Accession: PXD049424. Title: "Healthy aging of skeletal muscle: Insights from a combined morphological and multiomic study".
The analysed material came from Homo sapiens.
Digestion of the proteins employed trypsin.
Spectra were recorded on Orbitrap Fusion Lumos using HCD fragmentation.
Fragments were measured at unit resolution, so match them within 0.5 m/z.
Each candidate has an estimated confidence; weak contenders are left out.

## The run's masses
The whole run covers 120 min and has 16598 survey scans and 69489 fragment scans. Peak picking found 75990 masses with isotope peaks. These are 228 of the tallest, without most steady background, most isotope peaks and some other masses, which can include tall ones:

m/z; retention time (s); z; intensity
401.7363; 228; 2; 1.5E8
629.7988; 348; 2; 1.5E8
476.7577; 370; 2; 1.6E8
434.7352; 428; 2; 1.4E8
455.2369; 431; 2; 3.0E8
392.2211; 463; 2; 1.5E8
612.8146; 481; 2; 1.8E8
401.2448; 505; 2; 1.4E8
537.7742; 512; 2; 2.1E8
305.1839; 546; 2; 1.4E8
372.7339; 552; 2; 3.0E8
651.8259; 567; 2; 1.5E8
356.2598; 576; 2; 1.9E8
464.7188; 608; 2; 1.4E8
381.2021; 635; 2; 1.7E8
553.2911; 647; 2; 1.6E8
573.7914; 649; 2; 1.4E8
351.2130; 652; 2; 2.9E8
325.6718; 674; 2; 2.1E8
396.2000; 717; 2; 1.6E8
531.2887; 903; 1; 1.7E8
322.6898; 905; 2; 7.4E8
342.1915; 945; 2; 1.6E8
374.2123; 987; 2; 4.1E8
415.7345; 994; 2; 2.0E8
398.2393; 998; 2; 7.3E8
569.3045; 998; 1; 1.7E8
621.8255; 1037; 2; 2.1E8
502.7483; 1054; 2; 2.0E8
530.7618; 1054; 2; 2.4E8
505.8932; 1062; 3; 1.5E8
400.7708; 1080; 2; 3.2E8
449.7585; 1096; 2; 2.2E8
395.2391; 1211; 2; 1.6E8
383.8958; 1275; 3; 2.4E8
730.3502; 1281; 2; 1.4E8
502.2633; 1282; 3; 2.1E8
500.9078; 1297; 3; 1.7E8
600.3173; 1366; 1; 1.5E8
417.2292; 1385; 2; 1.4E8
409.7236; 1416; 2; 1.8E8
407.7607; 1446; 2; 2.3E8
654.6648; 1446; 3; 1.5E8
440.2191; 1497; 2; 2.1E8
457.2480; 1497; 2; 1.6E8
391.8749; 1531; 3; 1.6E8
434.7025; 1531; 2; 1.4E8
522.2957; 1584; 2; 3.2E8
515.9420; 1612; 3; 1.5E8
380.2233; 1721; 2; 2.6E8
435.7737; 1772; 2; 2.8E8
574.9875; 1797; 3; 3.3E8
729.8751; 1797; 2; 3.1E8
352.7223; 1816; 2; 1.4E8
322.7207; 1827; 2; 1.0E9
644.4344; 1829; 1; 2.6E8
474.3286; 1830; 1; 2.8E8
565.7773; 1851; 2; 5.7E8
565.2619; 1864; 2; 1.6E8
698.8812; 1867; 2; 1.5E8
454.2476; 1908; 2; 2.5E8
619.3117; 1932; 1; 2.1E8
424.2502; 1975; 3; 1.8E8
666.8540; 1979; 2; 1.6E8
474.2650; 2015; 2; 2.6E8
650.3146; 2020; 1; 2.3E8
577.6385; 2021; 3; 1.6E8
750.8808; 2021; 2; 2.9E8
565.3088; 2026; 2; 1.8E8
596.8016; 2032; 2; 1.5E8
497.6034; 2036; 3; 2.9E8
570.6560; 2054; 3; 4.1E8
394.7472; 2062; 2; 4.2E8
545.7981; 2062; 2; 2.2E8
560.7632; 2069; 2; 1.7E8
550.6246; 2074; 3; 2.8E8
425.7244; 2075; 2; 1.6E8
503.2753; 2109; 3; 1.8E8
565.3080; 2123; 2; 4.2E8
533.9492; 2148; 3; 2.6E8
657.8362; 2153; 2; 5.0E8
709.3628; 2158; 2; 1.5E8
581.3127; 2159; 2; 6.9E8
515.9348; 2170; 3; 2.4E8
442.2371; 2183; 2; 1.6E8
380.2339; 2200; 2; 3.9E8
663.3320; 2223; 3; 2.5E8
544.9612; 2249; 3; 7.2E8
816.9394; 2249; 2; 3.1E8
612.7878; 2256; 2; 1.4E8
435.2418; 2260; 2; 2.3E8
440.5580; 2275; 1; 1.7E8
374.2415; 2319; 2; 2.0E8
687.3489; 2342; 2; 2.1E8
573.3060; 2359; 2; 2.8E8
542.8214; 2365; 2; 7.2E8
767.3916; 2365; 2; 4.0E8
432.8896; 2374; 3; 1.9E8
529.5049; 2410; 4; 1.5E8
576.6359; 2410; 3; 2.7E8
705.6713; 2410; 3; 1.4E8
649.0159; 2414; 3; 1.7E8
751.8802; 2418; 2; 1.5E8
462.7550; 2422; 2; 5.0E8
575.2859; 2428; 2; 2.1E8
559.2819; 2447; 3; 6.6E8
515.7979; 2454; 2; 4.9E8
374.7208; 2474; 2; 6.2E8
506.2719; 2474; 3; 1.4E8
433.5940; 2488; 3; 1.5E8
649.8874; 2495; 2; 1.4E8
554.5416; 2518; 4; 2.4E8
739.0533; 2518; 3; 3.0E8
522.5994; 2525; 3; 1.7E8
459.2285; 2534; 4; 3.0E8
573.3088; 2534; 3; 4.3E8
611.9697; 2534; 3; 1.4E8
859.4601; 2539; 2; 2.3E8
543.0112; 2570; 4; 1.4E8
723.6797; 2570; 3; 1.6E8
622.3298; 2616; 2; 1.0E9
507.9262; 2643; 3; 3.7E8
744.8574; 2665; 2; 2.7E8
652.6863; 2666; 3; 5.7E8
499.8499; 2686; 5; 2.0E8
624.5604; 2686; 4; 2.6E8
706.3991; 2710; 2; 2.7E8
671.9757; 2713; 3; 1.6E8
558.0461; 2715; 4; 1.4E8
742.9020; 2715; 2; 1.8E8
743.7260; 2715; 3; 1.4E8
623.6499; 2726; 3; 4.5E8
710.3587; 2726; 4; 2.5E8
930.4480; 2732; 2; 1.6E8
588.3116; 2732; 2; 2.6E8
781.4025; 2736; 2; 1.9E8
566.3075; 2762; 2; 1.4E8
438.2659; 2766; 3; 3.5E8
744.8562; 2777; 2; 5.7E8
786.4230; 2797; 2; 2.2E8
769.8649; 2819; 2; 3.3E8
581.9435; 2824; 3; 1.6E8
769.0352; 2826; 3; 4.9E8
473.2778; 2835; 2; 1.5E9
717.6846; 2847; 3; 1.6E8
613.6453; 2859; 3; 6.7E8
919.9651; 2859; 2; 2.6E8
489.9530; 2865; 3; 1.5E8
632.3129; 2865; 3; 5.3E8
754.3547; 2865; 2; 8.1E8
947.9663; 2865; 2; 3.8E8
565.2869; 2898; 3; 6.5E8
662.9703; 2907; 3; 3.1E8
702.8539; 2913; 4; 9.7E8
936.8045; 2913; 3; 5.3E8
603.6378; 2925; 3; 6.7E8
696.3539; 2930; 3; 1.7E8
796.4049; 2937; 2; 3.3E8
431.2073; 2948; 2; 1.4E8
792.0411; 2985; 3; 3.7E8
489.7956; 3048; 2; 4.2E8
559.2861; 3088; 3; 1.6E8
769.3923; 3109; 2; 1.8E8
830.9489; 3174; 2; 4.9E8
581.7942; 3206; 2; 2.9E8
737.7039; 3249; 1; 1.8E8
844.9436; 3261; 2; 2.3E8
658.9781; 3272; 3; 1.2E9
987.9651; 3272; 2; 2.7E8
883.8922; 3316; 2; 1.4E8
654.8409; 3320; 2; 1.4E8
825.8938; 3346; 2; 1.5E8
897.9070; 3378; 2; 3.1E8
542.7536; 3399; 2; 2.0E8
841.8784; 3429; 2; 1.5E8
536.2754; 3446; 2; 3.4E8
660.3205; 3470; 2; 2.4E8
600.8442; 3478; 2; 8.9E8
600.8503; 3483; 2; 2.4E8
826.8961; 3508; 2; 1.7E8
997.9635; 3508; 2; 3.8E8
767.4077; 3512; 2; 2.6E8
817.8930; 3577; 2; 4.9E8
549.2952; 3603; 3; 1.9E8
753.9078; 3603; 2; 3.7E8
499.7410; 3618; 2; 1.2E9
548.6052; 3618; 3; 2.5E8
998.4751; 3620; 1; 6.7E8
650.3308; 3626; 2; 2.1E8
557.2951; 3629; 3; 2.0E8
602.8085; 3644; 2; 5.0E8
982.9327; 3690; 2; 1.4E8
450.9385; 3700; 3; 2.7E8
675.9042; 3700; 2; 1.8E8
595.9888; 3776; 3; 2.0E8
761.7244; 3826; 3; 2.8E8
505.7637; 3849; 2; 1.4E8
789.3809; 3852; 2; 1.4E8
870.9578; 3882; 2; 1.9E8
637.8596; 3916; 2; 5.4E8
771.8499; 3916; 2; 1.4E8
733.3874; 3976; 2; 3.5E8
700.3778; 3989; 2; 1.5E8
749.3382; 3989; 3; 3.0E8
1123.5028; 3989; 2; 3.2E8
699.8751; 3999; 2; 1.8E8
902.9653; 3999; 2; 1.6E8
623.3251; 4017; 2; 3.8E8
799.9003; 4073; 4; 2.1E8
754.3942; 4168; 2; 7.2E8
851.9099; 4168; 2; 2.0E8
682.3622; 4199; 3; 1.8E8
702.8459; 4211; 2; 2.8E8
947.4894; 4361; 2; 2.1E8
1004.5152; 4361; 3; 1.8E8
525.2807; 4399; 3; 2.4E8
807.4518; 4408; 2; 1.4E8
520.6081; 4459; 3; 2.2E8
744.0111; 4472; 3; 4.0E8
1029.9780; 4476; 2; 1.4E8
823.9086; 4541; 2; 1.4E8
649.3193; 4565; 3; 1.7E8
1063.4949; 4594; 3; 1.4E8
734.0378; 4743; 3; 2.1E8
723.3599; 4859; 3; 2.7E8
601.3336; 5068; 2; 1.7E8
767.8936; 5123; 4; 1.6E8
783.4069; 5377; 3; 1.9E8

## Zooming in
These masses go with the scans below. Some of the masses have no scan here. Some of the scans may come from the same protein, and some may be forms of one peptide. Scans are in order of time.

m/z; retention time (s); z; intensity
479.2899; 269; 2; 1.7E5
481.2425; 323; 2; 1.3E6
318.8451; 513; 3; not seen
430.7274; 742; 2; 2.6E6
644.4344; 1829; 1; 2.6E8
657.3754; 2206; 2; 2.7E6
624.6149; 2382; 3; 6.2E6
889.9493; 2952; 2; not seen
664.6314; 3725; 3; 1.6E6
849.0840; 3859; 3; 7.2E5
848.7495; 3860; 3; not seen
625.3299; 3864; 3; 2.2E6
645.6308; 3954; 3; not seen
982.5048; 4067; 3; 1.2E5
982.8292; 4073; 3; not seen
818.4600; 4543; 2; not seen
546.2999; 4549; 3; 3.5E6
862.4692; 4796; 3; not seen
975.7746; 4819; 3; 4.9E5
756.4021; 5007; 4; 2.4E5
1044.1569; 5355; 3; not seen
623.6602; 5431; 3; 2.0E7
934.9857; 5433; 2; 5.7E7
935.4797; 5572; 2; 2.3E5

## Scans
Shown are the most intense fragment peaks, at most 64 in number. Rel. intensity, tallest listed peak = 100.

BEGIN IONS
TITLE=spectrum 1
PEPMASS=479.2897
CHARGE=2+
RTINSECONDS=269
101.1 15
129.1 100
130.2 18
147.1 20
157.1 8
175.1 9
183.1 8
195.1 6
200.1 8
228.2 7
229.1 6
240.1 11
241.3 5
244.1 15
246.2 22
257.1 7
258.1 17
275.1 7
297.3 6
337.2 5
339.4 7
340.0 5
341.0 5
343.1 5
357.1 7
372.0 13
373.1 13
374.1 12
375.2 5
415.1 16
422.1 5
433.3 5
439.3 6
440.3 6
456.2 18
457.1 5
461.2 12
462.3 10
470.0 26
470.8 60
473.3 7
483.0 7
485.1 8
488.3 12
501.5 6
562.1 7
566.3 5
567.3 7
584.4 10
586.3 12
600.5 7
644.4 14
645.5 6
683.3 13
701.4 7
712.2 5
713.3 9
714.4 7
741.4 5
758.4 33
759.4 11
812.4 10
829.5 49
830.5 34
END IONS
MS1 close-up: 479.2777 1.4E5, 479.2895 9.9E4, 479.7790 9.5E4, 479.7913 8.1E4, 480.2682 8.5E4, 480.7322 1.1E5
Sequence: KDQIVVQK
Est. probability: 99%
Annotated peaks:
a1: 101.1
y1-18: 129.1
y1: 147.1
b2: 244.1
y2-18: 257.1
y2-17: 258.1
y2: 275.1
y3-17: 357.1
b3: 372.0
y3: 374.1
y7(2+): 415.1
y4-17: 456.2
prec-18(2+): 470.0
y4: 473.3
b4: 485.1
b5-18: 566.3
b5-17: 567.3
b5: 584.4
y5: 586.3
b6: 683.3
y7-17: 812.4
y7: 829.5

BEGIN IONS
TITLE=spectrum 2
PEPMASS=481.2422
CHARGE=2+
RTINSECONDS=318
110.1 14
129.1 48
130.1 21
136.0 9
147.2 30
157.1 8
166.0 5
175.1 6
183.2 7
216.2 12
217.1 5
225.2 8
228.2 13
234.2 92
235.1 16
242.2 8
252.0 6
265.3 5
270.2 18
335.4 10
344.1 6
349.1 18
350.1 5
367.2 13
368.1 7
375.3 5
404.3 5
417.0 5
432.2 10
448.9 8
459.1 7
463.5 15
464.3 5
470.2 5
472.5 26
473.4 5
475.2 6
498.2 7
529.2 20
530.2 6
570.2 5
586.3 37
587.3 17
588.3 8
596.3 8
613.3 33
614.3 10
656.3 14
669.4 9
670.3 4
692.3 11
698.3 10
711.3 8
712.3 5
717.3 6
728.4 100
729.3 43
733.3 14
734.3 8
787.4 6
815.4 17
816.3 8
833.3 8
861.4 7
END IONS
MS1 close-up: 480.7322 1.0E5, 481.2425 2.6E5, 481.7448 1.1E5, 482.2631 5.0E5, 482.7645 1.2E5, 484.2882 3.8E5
Sequence: RIPMDDSK
Est. probability: 99%
Annotated peaks:
a1: 129.1
y1: 147.2
y2-18: 216.2
y2: 234.2
a2: 242.2
b2: 270.2
y3: 349.1
y3+i: 350.1
b3: 367.2
prec-18(2+): 472.5
b4: 498.2
b5-17: 596.3
b5: 613.3
b5+i: 614.3
y6: 692.3
b6-17: 711.3
b6-17+i: 712.3
b6: 728.4
b6+i: 729.3
b7: 815.4
b7+i: 816.3

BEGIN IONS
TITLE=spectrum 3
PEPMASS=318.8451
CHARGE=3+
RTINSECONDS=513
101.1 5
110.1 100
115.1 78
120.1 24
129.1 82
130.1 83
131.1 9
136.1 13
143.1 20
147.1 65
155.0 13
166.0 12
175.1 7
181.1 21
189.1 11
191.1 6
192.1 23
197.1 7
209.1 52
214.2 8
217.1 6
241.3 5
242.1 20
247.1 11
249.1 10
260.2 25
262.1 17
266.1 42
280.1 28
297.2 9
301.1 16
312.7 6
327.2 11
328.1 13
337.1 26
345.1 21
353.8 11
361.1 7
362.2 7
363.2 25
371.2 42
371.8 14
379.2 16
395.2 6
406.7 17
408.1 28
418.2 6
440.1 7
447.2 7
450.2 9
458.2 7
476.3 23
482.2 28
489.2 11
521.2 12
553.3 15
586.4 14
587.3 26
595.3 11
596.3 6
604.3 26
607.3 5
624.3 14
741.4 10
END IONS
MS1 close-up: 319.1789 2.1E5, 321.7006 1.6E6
Sequence: AAAHQLCLK
Est. probability: 99%
Annotated peaks:
imm H: 110.1
a2: 115.1
y1-18: 129.1
y1-17: 130.1
b2: 143.1
y1: 147.1
b3: 214.2
y2-18: 242.1
y2: 260.2
b6(2+): 297.2
y3-18: 345.1
y3: 363.2
y6(2+): 371.2
y7(2+): 406.7
y4: 476.3
y5-17: 587.3
y5: 604.3
y6: 741.4

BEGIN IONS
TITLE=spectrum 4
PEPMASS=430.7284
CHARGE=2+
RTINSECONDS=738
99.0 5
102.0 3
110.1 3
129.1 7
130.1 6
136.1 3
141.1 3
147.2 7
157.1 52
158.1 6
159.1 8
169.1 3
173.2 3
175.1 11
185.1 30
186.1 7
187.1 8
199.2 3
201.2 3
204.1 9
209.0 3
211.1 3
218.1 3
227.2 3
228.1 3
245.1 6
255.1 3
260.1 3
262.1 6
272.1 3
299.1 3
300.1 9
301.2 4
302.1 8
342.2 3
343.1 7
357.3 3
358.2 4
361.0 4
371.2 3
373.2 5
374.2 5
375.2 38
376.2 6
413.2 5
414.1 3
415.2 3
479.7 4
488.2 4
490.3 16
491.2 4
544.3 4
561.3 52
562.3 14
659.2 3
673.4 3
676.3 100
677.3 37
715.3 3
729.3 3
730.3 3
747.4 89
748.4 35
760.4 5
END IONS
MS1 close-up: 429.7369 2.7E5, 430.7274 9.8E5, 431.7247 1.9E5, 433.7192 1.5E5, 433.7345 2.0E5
Sequence: IADADLSR
Est. probability: 99%
Annotated peaks:
a2: 157.1
y1: 175.1
b2: 185.1
y2-17: 245.1
y2: 262.1
a3: 272.1
b3: 300.1
y3-17: 358.2
b4: 371.2
y3: 375.2
y3+i: 376.2
y4: 490.3
y4+i: 491.2
y5: 561.3
y5+i: 562.3
y6: 676.3
y6+i: 677.3
y7-18: 729.3
y7: 747.4
y7+i: 748.4

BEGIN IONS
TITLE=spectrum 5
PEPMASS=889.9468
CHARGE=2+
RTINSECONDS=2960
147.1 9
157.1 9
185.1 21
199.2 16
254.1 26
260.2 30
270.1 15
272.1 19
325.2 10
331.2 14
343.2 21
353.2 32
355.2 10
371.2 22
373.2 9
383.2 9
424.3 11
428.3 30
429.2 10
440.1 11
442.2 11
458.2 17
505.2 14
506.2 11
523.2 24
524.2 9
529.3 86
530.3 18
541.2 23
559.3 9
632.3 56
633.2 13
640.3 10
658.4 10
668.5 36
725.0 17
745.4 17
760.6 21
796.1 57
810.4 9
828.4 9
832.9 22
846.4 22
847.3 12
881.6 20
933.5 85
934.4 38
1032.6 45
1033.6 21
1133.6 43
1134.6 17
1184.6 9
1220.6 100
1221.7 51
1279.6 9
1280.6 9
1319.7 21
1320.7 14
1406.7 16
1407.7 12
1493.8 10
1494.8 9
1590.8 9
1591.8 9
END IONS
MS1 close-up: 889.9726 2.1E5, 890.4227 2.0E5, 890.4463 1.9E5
Sequence: STPSSVSTVSTICPGDLK
Est. probability: 99%
Annotated peaks:
y1: 147.1
y2: 260.2
b4-18: 355.2
b4: 373.2
b5-18: 442.2
y5: 529.3
y5+i: 530.3
b6-18: 541.2
b6: 559.3
y6: 632.3
y6+i: 633.2
y7: 745.4
y16(2+): 796.1
b9-18 or y8-18: 828.4
y8 or b9: 846.4
y9: 933.5
y9+i: 934.4
y10: 1032.6
y10+i: 1033.6
y11: 1133.6
y11+i: 1134.6
y12: 1220.6
y12+i: 1221.7
y13: 1319.7
y13+i: 1320.7
y14: 1406.7
y14+i: 1407.7
y15: 1493.8
y15+i: 1494.8
y16: 1590.8
y16+i: 1591.8

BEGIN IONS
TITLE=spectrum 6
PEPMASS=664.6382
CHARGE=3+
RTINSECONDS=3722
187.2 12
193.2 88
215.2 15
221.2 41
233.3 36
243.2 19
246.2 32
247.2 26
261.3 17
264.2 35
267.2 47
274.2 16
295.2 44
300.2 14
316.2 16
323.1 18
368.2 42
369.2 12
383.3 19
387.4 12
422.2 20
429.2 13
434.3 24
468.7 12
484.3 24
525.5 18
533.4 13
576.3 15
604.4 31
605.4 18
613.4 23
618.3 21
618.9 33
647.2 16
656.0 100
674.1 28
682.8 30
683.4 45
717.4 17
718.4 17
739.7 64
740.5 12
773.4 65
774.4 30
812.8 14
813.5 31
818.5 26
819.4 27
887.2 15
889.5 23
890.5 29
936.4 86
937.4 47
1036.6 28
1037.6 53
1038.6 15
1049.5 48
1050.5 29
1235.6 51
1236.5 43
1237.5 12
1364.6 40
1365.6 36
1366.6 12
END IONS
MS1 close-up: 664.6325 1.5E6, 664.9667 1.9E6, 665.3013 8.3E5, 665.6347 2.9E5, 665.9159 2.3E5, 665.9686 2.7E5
Sequence: GYFFIEGELYC[+57.0215]ETHAR
Est. probability: 99%
Annotated peaks:
a2: 193.2
b2: 221.2
y2: 246.2
b3: 368.2
b3+i: 369.2
y3: 383.3
y6(2+): 387.4
y7(2+): 468.7
y4: 484.3
y8(2+): 525.5
y5: 613.4
y10(2+): 618.3
y11(2+): 682.8
y12(2+): 739.7
y6: 773.4
y6+i: 774.4
y13(2+): 812.8
y7: 936.4
y7+i: 937.4
y8: 1049.5
y8+i: 1050.5
y10: 1235.6
y10+i: 1236.5
y11: 1364.6
y11+i: 1365.6

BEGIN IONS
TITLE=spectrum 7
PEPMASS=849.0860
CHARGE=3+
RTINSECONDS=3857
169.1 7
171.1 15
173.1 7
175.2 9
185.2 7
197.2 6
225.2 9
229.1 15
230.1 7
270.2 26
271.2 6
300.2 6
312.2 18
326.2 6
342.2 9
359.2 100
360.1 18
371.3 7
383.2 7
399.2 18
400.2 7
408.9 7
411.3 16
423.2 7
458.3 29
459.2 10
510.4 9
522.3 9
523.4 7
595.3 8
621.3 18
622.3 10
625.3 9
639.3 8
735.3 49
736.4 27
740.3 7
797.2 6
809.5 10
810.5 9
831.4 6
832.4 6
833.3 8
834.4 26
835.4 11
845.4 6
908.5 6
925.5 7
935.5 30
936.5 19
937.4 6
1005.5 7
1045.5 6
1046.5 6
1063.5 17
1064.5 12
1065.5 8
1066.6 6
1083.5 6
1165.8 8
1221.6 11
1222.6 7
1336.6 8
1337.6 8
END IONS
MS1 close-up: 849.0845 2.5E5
Sequence: GLVEPVDVVDN[+0.9840]ADGTQTVNYVPSR
Est. probability: 50%
Competing matches: GLVEPVDVVDNADGTQ[+0.9840]TVNYVPSR (30%); GLVEPVDVVDNADGTQTVN[+0.9840]YVPSR (5%)
Same sequence; the site is what is uncertain.
Annotated peaks (top candidate):
b2: 171.1
y1: 175.2
b3: 270.2
y3-17: 342.2
y3: 359.2
y3+i: 360.1
a4: 371.3
b4: 399.2
b4+i: 400.2
y4: 458.3
y4+i: 459.2
b6: 595.3
y5: 621.3
y5+i: 622.3
y6: 735.3
y6+i: 736.4
b8: 809.5
y7: 834.4
y7+i: 835.4
b9: 908.5
y8: 935.5
y8+i: 936.5
b10-18: 1005.5
y9-18: 1045.5
y9-17: 1046.5
y9: 1063.5
y9+i: 1064.5
y11: 1221.6
y11+i: 1222.6
y12: 1336.6

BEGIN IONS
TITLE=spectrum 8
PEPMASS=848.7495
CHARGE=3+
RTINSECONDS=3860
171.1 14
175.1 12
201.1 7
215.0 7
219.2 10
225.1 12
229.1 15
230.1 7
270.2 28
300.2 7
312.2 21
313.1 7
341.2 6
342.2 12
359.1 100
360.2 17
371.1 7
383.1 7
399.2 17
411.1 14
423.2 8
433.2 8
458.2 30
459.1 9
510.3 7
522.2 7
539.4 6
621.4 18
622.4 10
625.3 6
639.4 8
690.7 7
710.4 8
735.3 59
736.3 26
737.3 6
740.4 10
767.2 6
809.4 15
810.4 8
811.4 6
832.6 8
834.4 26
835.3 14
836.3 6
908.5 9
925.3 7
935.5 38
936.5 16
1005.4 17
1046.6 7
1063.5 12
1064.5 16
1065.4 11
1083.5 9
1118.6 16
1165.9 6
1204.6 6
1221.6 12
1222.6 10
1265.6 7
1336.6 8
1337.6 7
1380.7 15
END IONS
Sequence: GLVEPVDVVDNADGTQTVNYVPSR
Est. probability: 90%
Annotated peaks:
b2: 171.1
y1: 175.1
b3: 270.2
y3-18: 341.2
y3-17: 342.2
y3: 359.1
y3+i: 360.2
b4: 399.2
y4: 458.2
y4+i: 459.1
y5: 621.4
b14(2+): 690.7
b7: 710.4
y6: 735.3
y6+i: 736.3
b8: 809.4
b8+i: 810.4
y7: 834.4
y7+i: 835.3
b9: 908.5
y8: 935.5
y8+i: 936.5
y9-17: 1046.6
y9: 1063.5
y20-18(2+): 1064.5
y11-17: 1204.6
y11: 1221.6
y11+i: 1222.6
y12: 1336.6
y12+i: 1337.6
b14: 1380.7

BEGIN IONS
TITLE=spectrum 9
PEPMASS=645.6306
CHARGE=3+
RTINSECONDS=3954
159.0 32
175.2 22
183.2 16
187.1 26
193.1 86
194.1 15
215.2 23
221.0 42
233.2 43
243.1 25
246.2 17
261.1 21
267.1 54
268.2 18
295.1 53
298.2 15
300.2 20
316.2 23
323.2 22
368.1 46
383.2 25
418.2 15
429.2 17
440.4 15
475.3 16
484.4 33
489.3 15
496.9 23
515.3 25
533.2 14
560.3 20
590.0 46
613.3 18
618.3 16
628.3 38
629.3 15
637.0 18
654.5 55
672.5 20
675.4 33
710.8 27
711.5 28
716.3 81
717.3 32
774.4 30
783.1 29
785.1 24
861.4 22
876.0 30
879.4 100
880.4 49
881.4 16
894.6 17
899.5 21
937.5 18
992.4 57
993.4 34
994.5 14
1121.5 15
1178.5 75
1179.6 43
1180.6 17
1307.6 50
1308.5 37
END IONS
Compared with scan 6, the neutral mass is about 57.02 Da lighter. Shared peaks include scan 6's b2, b3, y2, y3, y4 and y5. Shifted by that mass, divided by the ion's charge: that scan's y6 to 716.3, y7 to 879.4, y7(2+) to 440.4, y8 to 992.4, y8(2+) to 496.9.
Sequence: GYFFIEGELYCETHAR
Est. probability: 99%
Annotated peaks:
y1: 175.2
a2: 193.1
b2: 221.0
y2: 246.2
b3: 368.1
y3: 383.2
y7(2+): 440.4
y4: 484.4
y8(2+): 496.9
b4: 515.3
y10(2+): 590.0
y5: 613.3
b5: 628.3
b5+i: 629.3
y11(2+): 654.5
y12(2+): 710.8
y6: 716.3
y6+i: 717.3
y7-18: 861.4
y7: 879.4
y7+i: 880.4
y8: 992.4
y8+i: 993.4
y9: 1121.5
y10: 1178.5
y10+i: 1179.6
y11: 1307.6
y11+i: 1308.5

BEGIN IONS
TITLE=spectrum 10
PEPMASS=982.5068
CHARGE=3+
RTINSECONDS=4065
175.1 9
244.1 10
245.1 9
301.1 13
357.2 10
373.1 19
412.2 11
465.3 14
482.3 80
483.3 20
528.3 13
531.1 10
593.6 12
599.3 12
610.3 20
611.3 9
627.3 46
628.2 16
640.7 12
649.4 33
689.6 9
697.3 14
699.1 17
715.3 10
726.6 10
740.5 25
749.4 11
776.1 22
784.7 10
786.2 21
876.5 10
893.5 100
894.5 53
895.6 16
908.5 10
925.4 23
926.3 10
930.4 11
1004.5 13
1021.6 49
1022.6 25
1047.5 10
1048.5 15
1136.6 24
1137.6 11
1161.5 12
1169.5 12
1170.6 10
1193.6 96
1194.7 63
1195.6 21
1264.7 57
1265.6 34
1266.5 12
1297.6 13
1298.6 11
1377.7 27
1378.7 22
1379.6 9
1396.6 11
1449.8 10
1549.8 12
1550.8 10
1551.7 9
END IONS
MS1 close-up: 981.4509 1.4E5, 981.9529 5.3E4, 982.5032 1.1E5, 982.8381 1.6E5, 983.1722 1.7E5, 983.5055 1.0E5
Sequence: FGGEHVPNSPFQVTALAGDQPSVQPPLR
Est. probability: 99%
Annotated peaks:
y1: 175.1
b3-18: 244.1
b4-18: 373.1
y4-17: 465.3
y4: 482.3
y4+i: 483.3
b5: 528.3
a6: 599.3
y5: 610.3
y5+i: 611.3
b6: 627.3
b6+i: 628.2
b12(2+): 649.4
y13(2+): 689.6
b13(2+): 699.1
b14-18(2+): 740.5
b14(2+): 749.4
y8-17: 876.5
y8: 893.5
y8+i: 894.5
b9-17 or y26-18(3+): 908.5
b9: 925.4
b9+i: 926.3
y9-17 or b10-18: 1004.5
y9: 1021.6
y10: 1136.6
y10+i: 1137.6
b11: 1169.5
b11+i: 1170.6
y11: 1193.6
y11+i: 1194.7
y12: 1264.7
y12+i: 1265.6
b12: 1297.6
b12+i: 1298.6
y13: 1377.7
b13: 1396.6
y15: 1549.8
y15+i: 1550.8

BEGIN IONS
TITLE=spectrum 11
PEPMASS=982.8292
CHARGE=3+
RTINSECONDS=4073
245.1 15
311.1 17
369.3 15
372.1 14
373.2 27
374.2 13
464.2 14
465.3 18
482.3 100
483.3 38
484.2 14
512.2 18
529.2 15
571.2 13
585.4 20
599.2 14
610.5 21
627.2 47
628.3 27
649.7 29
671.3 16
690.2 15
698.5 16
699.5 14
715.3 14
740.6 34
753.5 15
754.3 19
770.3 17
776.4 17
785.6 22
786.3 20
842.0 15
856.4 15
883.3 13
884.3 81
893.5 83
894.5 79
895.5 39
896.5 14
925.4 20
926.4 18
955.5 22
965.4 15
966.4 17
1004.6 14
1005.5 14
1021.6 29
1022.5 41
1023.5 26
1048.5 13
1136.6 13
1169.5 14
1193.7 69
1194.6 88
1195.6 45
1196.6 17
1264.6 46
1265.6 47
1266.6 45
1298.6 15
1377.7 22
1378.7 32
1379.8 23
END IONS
Sequence: FGGEHVPNSPFQ[+0.9840]VTALAGDQPSVQPPLR
Est. probability: 20%
Competing matches: FGGEHVPN[+0.9840]SPFQVTALAGDQPSVQPPLR (20%)
Same sequence; the site is what is uncertain.
Annotated peaks (top candidate):
b4-18: 373.2
y4: 482.3
y4+i: 483.3
b10(2+): 512.2
b11(2+): 585.4
y5: 610.5
b6: 627.2
b12(2+): 649.7
b15-18(2+): 776.4
b15(2+): 785.6
b16(2+): 842.0
y8: 893.5
b9: 925.4
y9-17: 1004.6
y9: 1021.6
b10: 1022.5
b10+i: 1023.5
y10: 1136.6
b11: 1169.5
y11: 1193.7
y12: 1264.6
b12: 1298.6
y13: 1377.7

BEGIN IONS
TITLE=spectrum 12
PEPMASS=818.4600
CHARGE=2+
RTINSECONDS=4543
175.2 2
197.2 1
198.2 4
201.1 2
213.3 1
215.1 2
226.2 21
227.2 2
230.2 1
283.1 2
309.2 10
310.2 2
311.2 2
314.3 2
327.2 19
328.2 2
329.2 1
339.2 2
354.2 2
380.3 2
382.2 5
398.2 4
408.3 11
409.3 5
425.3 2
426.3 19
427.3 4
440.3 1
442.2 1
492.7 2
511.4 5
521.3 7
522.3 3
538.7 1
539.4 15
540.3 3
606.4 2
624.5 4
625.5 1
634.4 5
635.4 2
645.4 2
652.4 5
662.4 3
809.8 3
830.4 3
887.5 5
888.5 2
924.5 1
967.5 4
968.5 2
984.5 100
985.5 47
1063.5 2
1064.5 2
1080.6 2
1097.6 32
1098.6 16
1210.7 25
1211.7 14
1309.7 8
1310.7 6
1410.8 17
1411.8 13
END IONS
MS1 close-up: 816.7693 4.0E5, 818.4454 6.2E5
Sequence: PQTVILPGPAPWGFR
Est. probability: 90%
Annotated peaks:
y1: 175.2
a2: 198.2
b2: 226.2
b3-18: 309.2
b3: 327.2
a4: 398.2
b4-18: 408.3
b4: 426.3
b4+i: 427.3
a5: 511.4
b5-18: 521.3
b5: 539.4
b5+i: 540.3
a6: 624.5
b6-18: 634.4
b6: 652.4
y5: 662.4
y7: 830.4
y8: 887.5
y8+i: 888.5
y9-17: 967.5
y9-17+i: 968.5
y9: 984.5
y9+i: 985.5
y10: 1097.6
y10+i: 1098.6
y11: 1210.7
y11+i: 1211.7
y12: 1309.7
y12+i: 1310.7
y13: 1410.8
y13+i: 1411.8

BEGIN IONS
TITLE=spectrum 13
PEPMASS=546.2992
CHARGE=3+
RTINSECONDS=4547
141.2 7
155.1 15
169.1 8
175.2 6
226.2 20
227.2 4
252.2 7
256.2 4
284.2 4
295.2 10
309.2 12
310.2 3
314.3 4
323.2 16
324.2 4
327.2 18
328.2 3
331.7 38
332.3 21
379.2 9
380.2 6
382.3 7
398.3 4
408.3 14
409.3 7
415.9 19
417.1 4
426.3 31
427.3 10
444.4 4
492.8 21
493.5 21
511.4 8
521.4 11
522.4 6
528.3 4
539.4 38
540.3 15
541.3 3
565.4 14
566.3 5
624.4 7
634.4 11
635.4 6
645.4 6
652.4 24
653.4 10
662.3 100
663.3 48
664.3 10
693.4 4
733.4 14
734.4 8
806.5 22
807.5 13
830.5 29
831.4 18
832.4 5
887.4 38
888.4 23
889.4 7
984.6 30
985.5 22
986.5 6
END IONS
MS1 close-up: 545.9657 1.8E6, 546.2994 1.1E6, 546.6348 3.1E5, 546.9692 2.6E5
Sequence: PQTVILPGPAPWGFR via the M+1 peak
Est. probability: 45%
Competing matches: PQ[+0.9840]TVILPGPAPWGFR (20%)
Annotated peaks (top candidate):
y1: 175.2
b2: 226.2
b3-18: 309.2
b3: 327.2
y5(2+): 331.7
y3: 379.2
b4-18: 408.3
y7(2+): 415.9
b4: 426.3
b4+i: 427.3
y8(2+): 444.4
y9(2+): 492.8
a5: 511.4
b5-18: 521.4
b5: 539.4
b5+i: 540.3
y4: 565.4
y4+i: 566.3
a6: 624.4
b6-18: 634.4
y5-17: 645.4
b6: 652.4
b6+i: 653.4
y5: 662.3
y5+i: 663.3
y6: 733.4
y6+i: 734.4
b8: 806.5
b8+i: 807.5
y7: 830.5
y7+i: 831.4
y8: 887.4
y8+i: 888.4
y9: 984.6
y9+i: 985.5

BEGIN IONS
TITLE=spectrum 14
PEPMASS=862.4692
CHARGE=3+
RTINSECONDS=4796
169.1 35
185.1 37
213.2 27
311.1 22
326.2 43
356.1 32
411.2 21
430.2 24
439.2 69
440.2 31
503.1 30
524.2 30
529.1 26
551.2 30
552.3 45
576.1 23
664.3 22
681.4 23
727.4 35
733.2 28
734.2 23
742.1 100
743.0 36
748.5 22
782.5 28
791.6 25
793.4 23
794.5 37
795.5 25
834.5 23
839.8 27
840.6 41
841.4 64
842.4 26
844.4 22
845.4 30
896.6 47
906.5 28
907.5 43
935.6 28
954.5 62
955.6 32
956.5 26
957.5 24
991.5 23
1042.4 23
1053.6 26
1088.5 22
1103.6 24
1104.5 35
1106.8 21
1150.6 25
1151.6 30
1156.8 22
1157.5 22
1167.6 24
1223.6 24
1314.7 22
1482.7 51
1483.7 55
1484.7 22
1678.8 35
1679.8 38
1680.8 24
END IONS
Sequence: LAGNPDLILPVPAFNVINGGSHAGNK
Est. probability: 99%
Annotated peaks:
b2: 185.1
b4: 356.1
y13(3+): 439.2
b6-17: 551.2
b7-17: 664.3
b7: 681.4
y8: 727.4
y15(2+): 742.1
y16-18(2+) or y23(3+): 782.5
y16(2+): 791.6
b8: 794.5
y17(2+): 839.8
y9: 841.4
y9+i: 842.4
y18(2+): 896.6
b9: 907.5
y10: 954.5
y10+i: 955.6
y11: 1053.6
b11: 1103.6
y22-18(2+): 1106.8
y12-17: 1150.6
y12: 1167.6
y13: 1314.7
y15: 1482.7
y15+i: 1483.7
y17: 1678.8
y17+i: 1679.8

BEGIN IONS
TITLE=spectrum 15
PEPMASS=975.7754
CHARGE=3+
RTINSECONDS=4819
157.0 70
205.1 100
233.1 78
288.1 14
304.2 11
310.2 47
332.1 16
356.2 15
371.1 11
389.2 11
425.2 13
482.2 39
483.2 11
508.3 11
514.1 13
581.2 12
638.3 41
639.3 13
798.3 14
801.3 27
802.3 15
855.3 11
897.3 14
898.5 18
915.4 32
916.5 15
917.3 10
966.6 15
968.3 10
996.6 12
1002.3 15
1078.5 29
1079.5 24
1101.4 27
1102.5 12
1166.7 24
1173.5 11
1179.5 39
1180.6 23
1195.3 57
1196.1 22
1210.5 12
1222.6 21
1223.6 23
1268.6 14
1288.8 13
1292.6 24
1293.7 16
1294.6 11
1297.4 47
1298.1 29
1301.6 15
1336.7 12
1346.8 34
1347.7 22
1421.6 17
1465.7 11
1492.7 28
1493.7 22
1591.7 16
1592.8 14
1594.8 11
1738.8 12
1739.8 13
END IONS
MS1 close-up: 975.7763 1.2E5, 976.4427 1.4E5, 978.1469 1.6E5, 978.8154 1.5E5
Sequence: TMVGFGPEDDHFVAELTYNYGVGDYK via the M+1 peak
Est. probability: 90%
Annotated peaks:
a2: 205.1
b2: 233.1
a3: 304.2
y2: 310.2
b3: 332.1
b4-18: 371.1
b4: 389.2
y3: 425.2
y4: 482.2
y4+i: 483.2
y5: 581.2
y6: 638.3
y6+i: 639.3
y7: 801.3
y7+i: 802.3
y8-18: 897.3
y8-17 or y24(3+): 898.5
y8: 915.4
y8+i: 916.5
y9: 1078.5
y9+i: 1079.5
y20(2+): 1166.7
y10: 1179.5
y10+i: 1180.6
y21(2+): 1195.3
y22(2+): 1268.6
y11: 1292.6
y11+i: 1293.7
y23(2+): 1297.4
y24(2+): 1346.8
y12: 1421.6
y13: 1492.7
y13+i: 1493.7
y14: 1591.7
y14+i: 1592.8
y15: 1738.8
y15+i: 1739.8

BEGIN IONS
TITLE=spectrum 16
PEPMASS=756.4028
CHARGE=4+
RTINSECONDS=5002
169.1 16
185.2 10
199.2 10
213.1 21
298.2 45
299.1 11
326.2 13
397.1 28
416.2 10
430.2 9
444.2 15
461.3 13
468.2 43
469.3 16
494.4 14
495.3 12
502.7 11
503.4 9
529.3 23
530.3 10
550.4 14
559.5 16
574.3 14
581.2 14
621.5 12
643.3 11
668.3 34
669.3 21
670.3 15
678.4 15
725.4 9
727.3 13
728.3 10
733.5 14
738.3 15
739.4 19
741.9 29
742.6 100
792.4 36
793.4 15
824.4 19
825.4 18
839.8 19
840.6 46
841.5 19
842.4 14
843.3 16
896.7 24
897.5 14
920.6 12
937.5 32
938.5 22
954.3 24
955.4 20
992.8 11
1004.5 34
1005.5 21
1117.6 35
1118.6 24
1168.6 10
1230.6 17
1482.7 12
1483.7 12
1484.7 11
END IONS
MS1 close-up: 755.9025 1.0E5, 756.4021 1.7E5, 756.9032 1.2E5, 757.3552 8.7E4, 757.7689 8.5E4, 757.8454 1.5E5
Sequence: HIADLAGNPDLILPVPAFNVIN[+0.9840]GGSHAGNK
Est. probability: 70%
Competing matches: HIADLAGNPDLILPVPAFN[+0.9840]VINGGSHAGNK (5%); HIADLAGNPDLILPVPAFNVINGGSHAGNK via the M+1 peak (5%)
Annotated peaks (top candidate):
b5: 550.4
b11(2+): 559.5
b6: 621.5
b7: 678.4
y8: 727.3
y15-18(2+): 733.5
y15(2+): 742.6
y9-18: 824.4
y17(2+): 840.6
y10-18: 937.5
y10-18+i: 938.5
b10: 1004.5
b10+i: 1005.5
b11: 1117.6
b11+i: 1118.6
y12: 1168.6
b12: 1230.6
y15: 1483.7
y15+i: 1484.7

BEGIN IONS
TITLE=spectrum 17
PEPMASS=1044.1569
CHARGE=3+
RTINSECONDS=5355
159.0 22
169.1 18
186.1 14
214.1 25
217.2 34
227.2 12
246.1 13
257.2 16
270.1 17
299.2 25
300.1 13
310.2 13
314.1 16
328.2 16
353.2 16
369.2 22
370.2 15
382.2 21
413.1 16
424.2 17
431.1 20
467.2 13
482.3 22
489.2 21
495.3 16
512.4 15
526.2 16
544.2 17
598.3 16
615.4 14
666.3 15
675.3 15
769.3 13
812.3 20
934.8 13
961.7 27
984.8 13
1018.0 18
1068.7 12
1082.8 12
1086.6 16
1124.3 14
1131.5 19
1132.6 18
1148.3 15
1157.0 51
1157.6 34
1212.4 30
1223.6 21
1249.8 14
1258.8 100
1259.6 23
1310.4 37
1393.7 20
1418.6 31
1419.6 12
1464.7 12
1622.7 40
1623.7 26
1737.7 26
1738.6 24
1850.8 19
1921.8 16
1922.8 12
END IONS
Sequence: AAAANLCPGDVILAIDGFGTESMTHADAQDR
Est. probability: 99%
Annotated peaks:
a3: 186.1
b3: 214.1
b5-17: 382.2
y4: 489.2
b6-17: 495.3
b6: 512.4
b7-17: 598.3
b7: 615.4
y6: 675.3
b9: 769.3
y7: 812.3
y18(2+): 961.7
y19(2+): 1018.0
y21(2+): 1124.3
y10: 1131.5
y24-18(2+): 1249.8
y24(2+): 1258.8
y25(2+): 1310.4
b15: 1393.7
y13: 1418.6
y13+i: 1419.6
y15: 1622.7
y15+i: 1623.7
y16: 1737.7
y16+i: 1738.6
y17: 1850.8
y18: 1921.8
y18+i: 1922.8

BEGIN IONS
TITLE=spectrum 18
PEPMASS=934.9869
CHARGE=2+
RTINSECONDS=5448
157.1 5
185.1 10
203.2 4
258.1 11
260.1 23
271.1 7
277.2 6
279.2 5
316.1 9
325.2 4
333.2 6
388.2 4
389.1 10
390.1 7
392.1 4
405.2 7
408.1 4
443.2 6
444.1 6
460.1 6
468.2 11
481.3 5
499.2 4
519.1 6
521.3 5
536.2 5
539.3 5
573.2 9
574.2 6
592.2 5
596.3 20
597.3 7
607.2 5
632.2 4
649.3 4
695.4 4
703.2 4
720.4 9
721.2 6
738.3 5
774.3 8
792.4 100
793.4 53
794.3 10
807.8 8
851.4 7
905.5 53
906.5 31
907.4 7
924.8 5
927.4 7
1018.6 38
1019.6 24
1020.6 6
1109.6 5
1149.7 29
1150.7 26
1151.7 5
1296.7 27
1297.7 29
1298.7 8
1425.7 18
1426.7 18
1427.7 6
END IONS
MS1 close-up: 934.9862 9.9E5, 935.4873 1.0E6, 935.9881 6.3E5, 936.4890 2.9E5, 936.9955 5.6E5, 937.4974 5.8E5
Sequence: LAMQEFMILPVGASSFK
Est. probability: 99%
Annotated peaks:
a2: 157.1
b2: 185.1
y2-17: 277.2
b3: 316.1
b4: 444.1
y4: 468.2
y5-18: 521.3
y5: 539.3
b5: 573.2
y6: 596.3
y6+i: 597.3
y7: 695.4
b6-17: 703.2
b6: 720.4
y8-18: 774.3
y8: 792.4
y8+i: 793.4
b7: 851.4
y9: 905.5
y9+i: 906.5
y10: 1018.6
y10+i: 1019.6
y11: 1149.7
y11+i: 1150.7
y12: 1296.7
y13: 1425.7
y13+i: 1426.7

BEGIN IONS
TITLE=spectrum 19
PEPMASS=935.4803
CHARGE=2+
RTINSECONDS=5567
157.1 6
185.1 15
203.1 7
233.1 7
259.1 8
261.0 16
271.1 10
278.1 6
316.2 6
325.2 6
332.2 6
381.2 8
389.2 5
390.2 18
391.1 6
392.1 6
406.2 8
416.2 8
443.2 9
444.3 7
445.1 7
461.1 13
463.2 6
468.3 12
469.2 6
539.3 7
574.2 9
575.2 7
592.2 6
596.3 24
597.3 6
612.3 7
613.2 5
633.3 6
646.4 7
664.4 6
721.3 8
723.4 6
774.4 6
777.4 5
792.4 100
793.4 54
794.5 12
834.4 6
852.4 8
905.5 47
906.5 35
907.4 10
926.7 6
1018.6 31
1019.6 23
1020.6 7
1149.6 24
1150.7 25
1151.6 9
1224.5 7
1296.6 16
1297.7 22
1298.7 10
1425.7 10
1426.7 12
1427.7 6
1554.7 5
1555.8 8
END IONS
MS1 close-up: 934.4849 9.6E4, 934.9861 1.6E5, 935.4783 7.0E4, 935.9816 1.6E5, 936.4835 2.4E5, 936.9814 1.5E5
Relative to scan 18, this peptide measures about 0.99 Da heavier. The peaks in common include scan 18's y5, y6, y8, y9, y10, y11, y12 and y13.
Sequence: LAMQ[+0.9840]EFMILPVGASSFK
Est. probability: 95%
Annotated peaks:
a2: 157.1
b2: 185.1
b3: 316.2
y3: 381.2
y4: 468.3
y5: 539.3
b5: 574.2
y6: 596.3
y6+i: 597.3
b6: 721.3
y8-18: 774.4
y8: 792.4
y8+i: 793.4
b7: 852.4
y9: 905.5
y9+i: 906.5
prec-18(2+): 926.7
y10: 1018.6
y10+i: 1019.6
y11: 1149.6
y12: 1296.6
y13: 1425.7
y14: 1554.7

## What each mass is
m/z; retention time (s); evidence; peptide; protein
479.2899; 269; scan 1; KDQIVVQK; STAC3
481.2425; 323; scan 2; RIPMDDSK; CACNG1
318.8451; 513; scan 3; AAAHQLCLK; PDLIM3
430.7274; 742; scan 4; IADADLSR; ASPH
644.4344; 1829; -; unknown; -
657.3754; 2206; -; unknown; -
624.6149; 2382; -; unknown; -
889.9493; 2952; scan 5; STPSSVSTVSTICPGDLK; PDLIM3
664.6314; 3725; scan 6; GYFFIEGELYC[+57.0215]ETHAR; PDLIM3
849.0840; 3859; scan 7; GLVEPVDVVDN[+0.9840]ADGTQTVNYVPSR (site uncertain); FLNA
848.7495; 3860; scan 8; GLVEPVDVVDNADGTQTVNYVPSR; FLNA
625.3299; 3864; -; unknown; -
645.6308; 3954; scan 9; GYFFIEGELYCETHAR; PDLIM3
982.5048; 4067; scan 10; FGGEHVPNSPFQVTALAGDQPSVQPPLR; FLNA
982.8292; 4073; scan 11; FGGEHVPNSPFQ[+0.9840]VTALAGDQPSVQPPLR (only a guess); FLNA, if the peptide is right
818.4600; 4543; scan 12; PQTVILPGPAPWGFR; PDLIM3
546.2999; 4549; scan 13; PQTVILPGPAPWGFR via the M+1 peak (only a guess); PDLIM3, if the peptide is right
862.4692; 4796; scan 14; LAGNPDLILPVPAFNVINGGSHAGNK; ENO3
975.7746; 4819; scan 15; TMVGFGPEDDHFVAELTYNYGVGDYK via the M+1 peak; GLOD4
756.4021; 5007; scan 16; HIADLAGNPDLILPVPAFNVIN[+0.9840]GGSHAGNK (modification uncertain); ENO3
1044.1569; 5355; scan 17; AAAANLCPGDVILAIDGFGTESMTHADAQDR; PDLIM3
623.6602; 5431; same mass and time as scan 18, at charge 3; LAMQEFMILPVGASSFK; ENO3
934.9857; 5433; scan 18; LAMQEFMILPVGASSFK; ENO3
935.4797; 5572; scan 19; LAMQ[+0.9840]EFMILPVGASSFK; ENO3

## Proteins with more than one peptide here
- Scans 3, 5, 6, 9, 12 and 17: 5 peptides of PDZ and LIM domain protein 3 (PDLIM3, Q53GG5). These scans cover residues 2-16, 38-68, 71-79, 148-165 and 331-346 of its 364 residues. Scan 13 may belong here too.
- Scans 7, 8 and 10: 2 peptides of Filamin-A (FLNA, P21333). These scans cover residues 1492-1515 and 1726-1753 of its 2647 residues. Scan 11 may belong here too.
- Scans 14, 16, 18 and 19: 3 peptides of Beta-enolase (ENO3, P13929). These scans cover residues 133-179 of its 434 residues.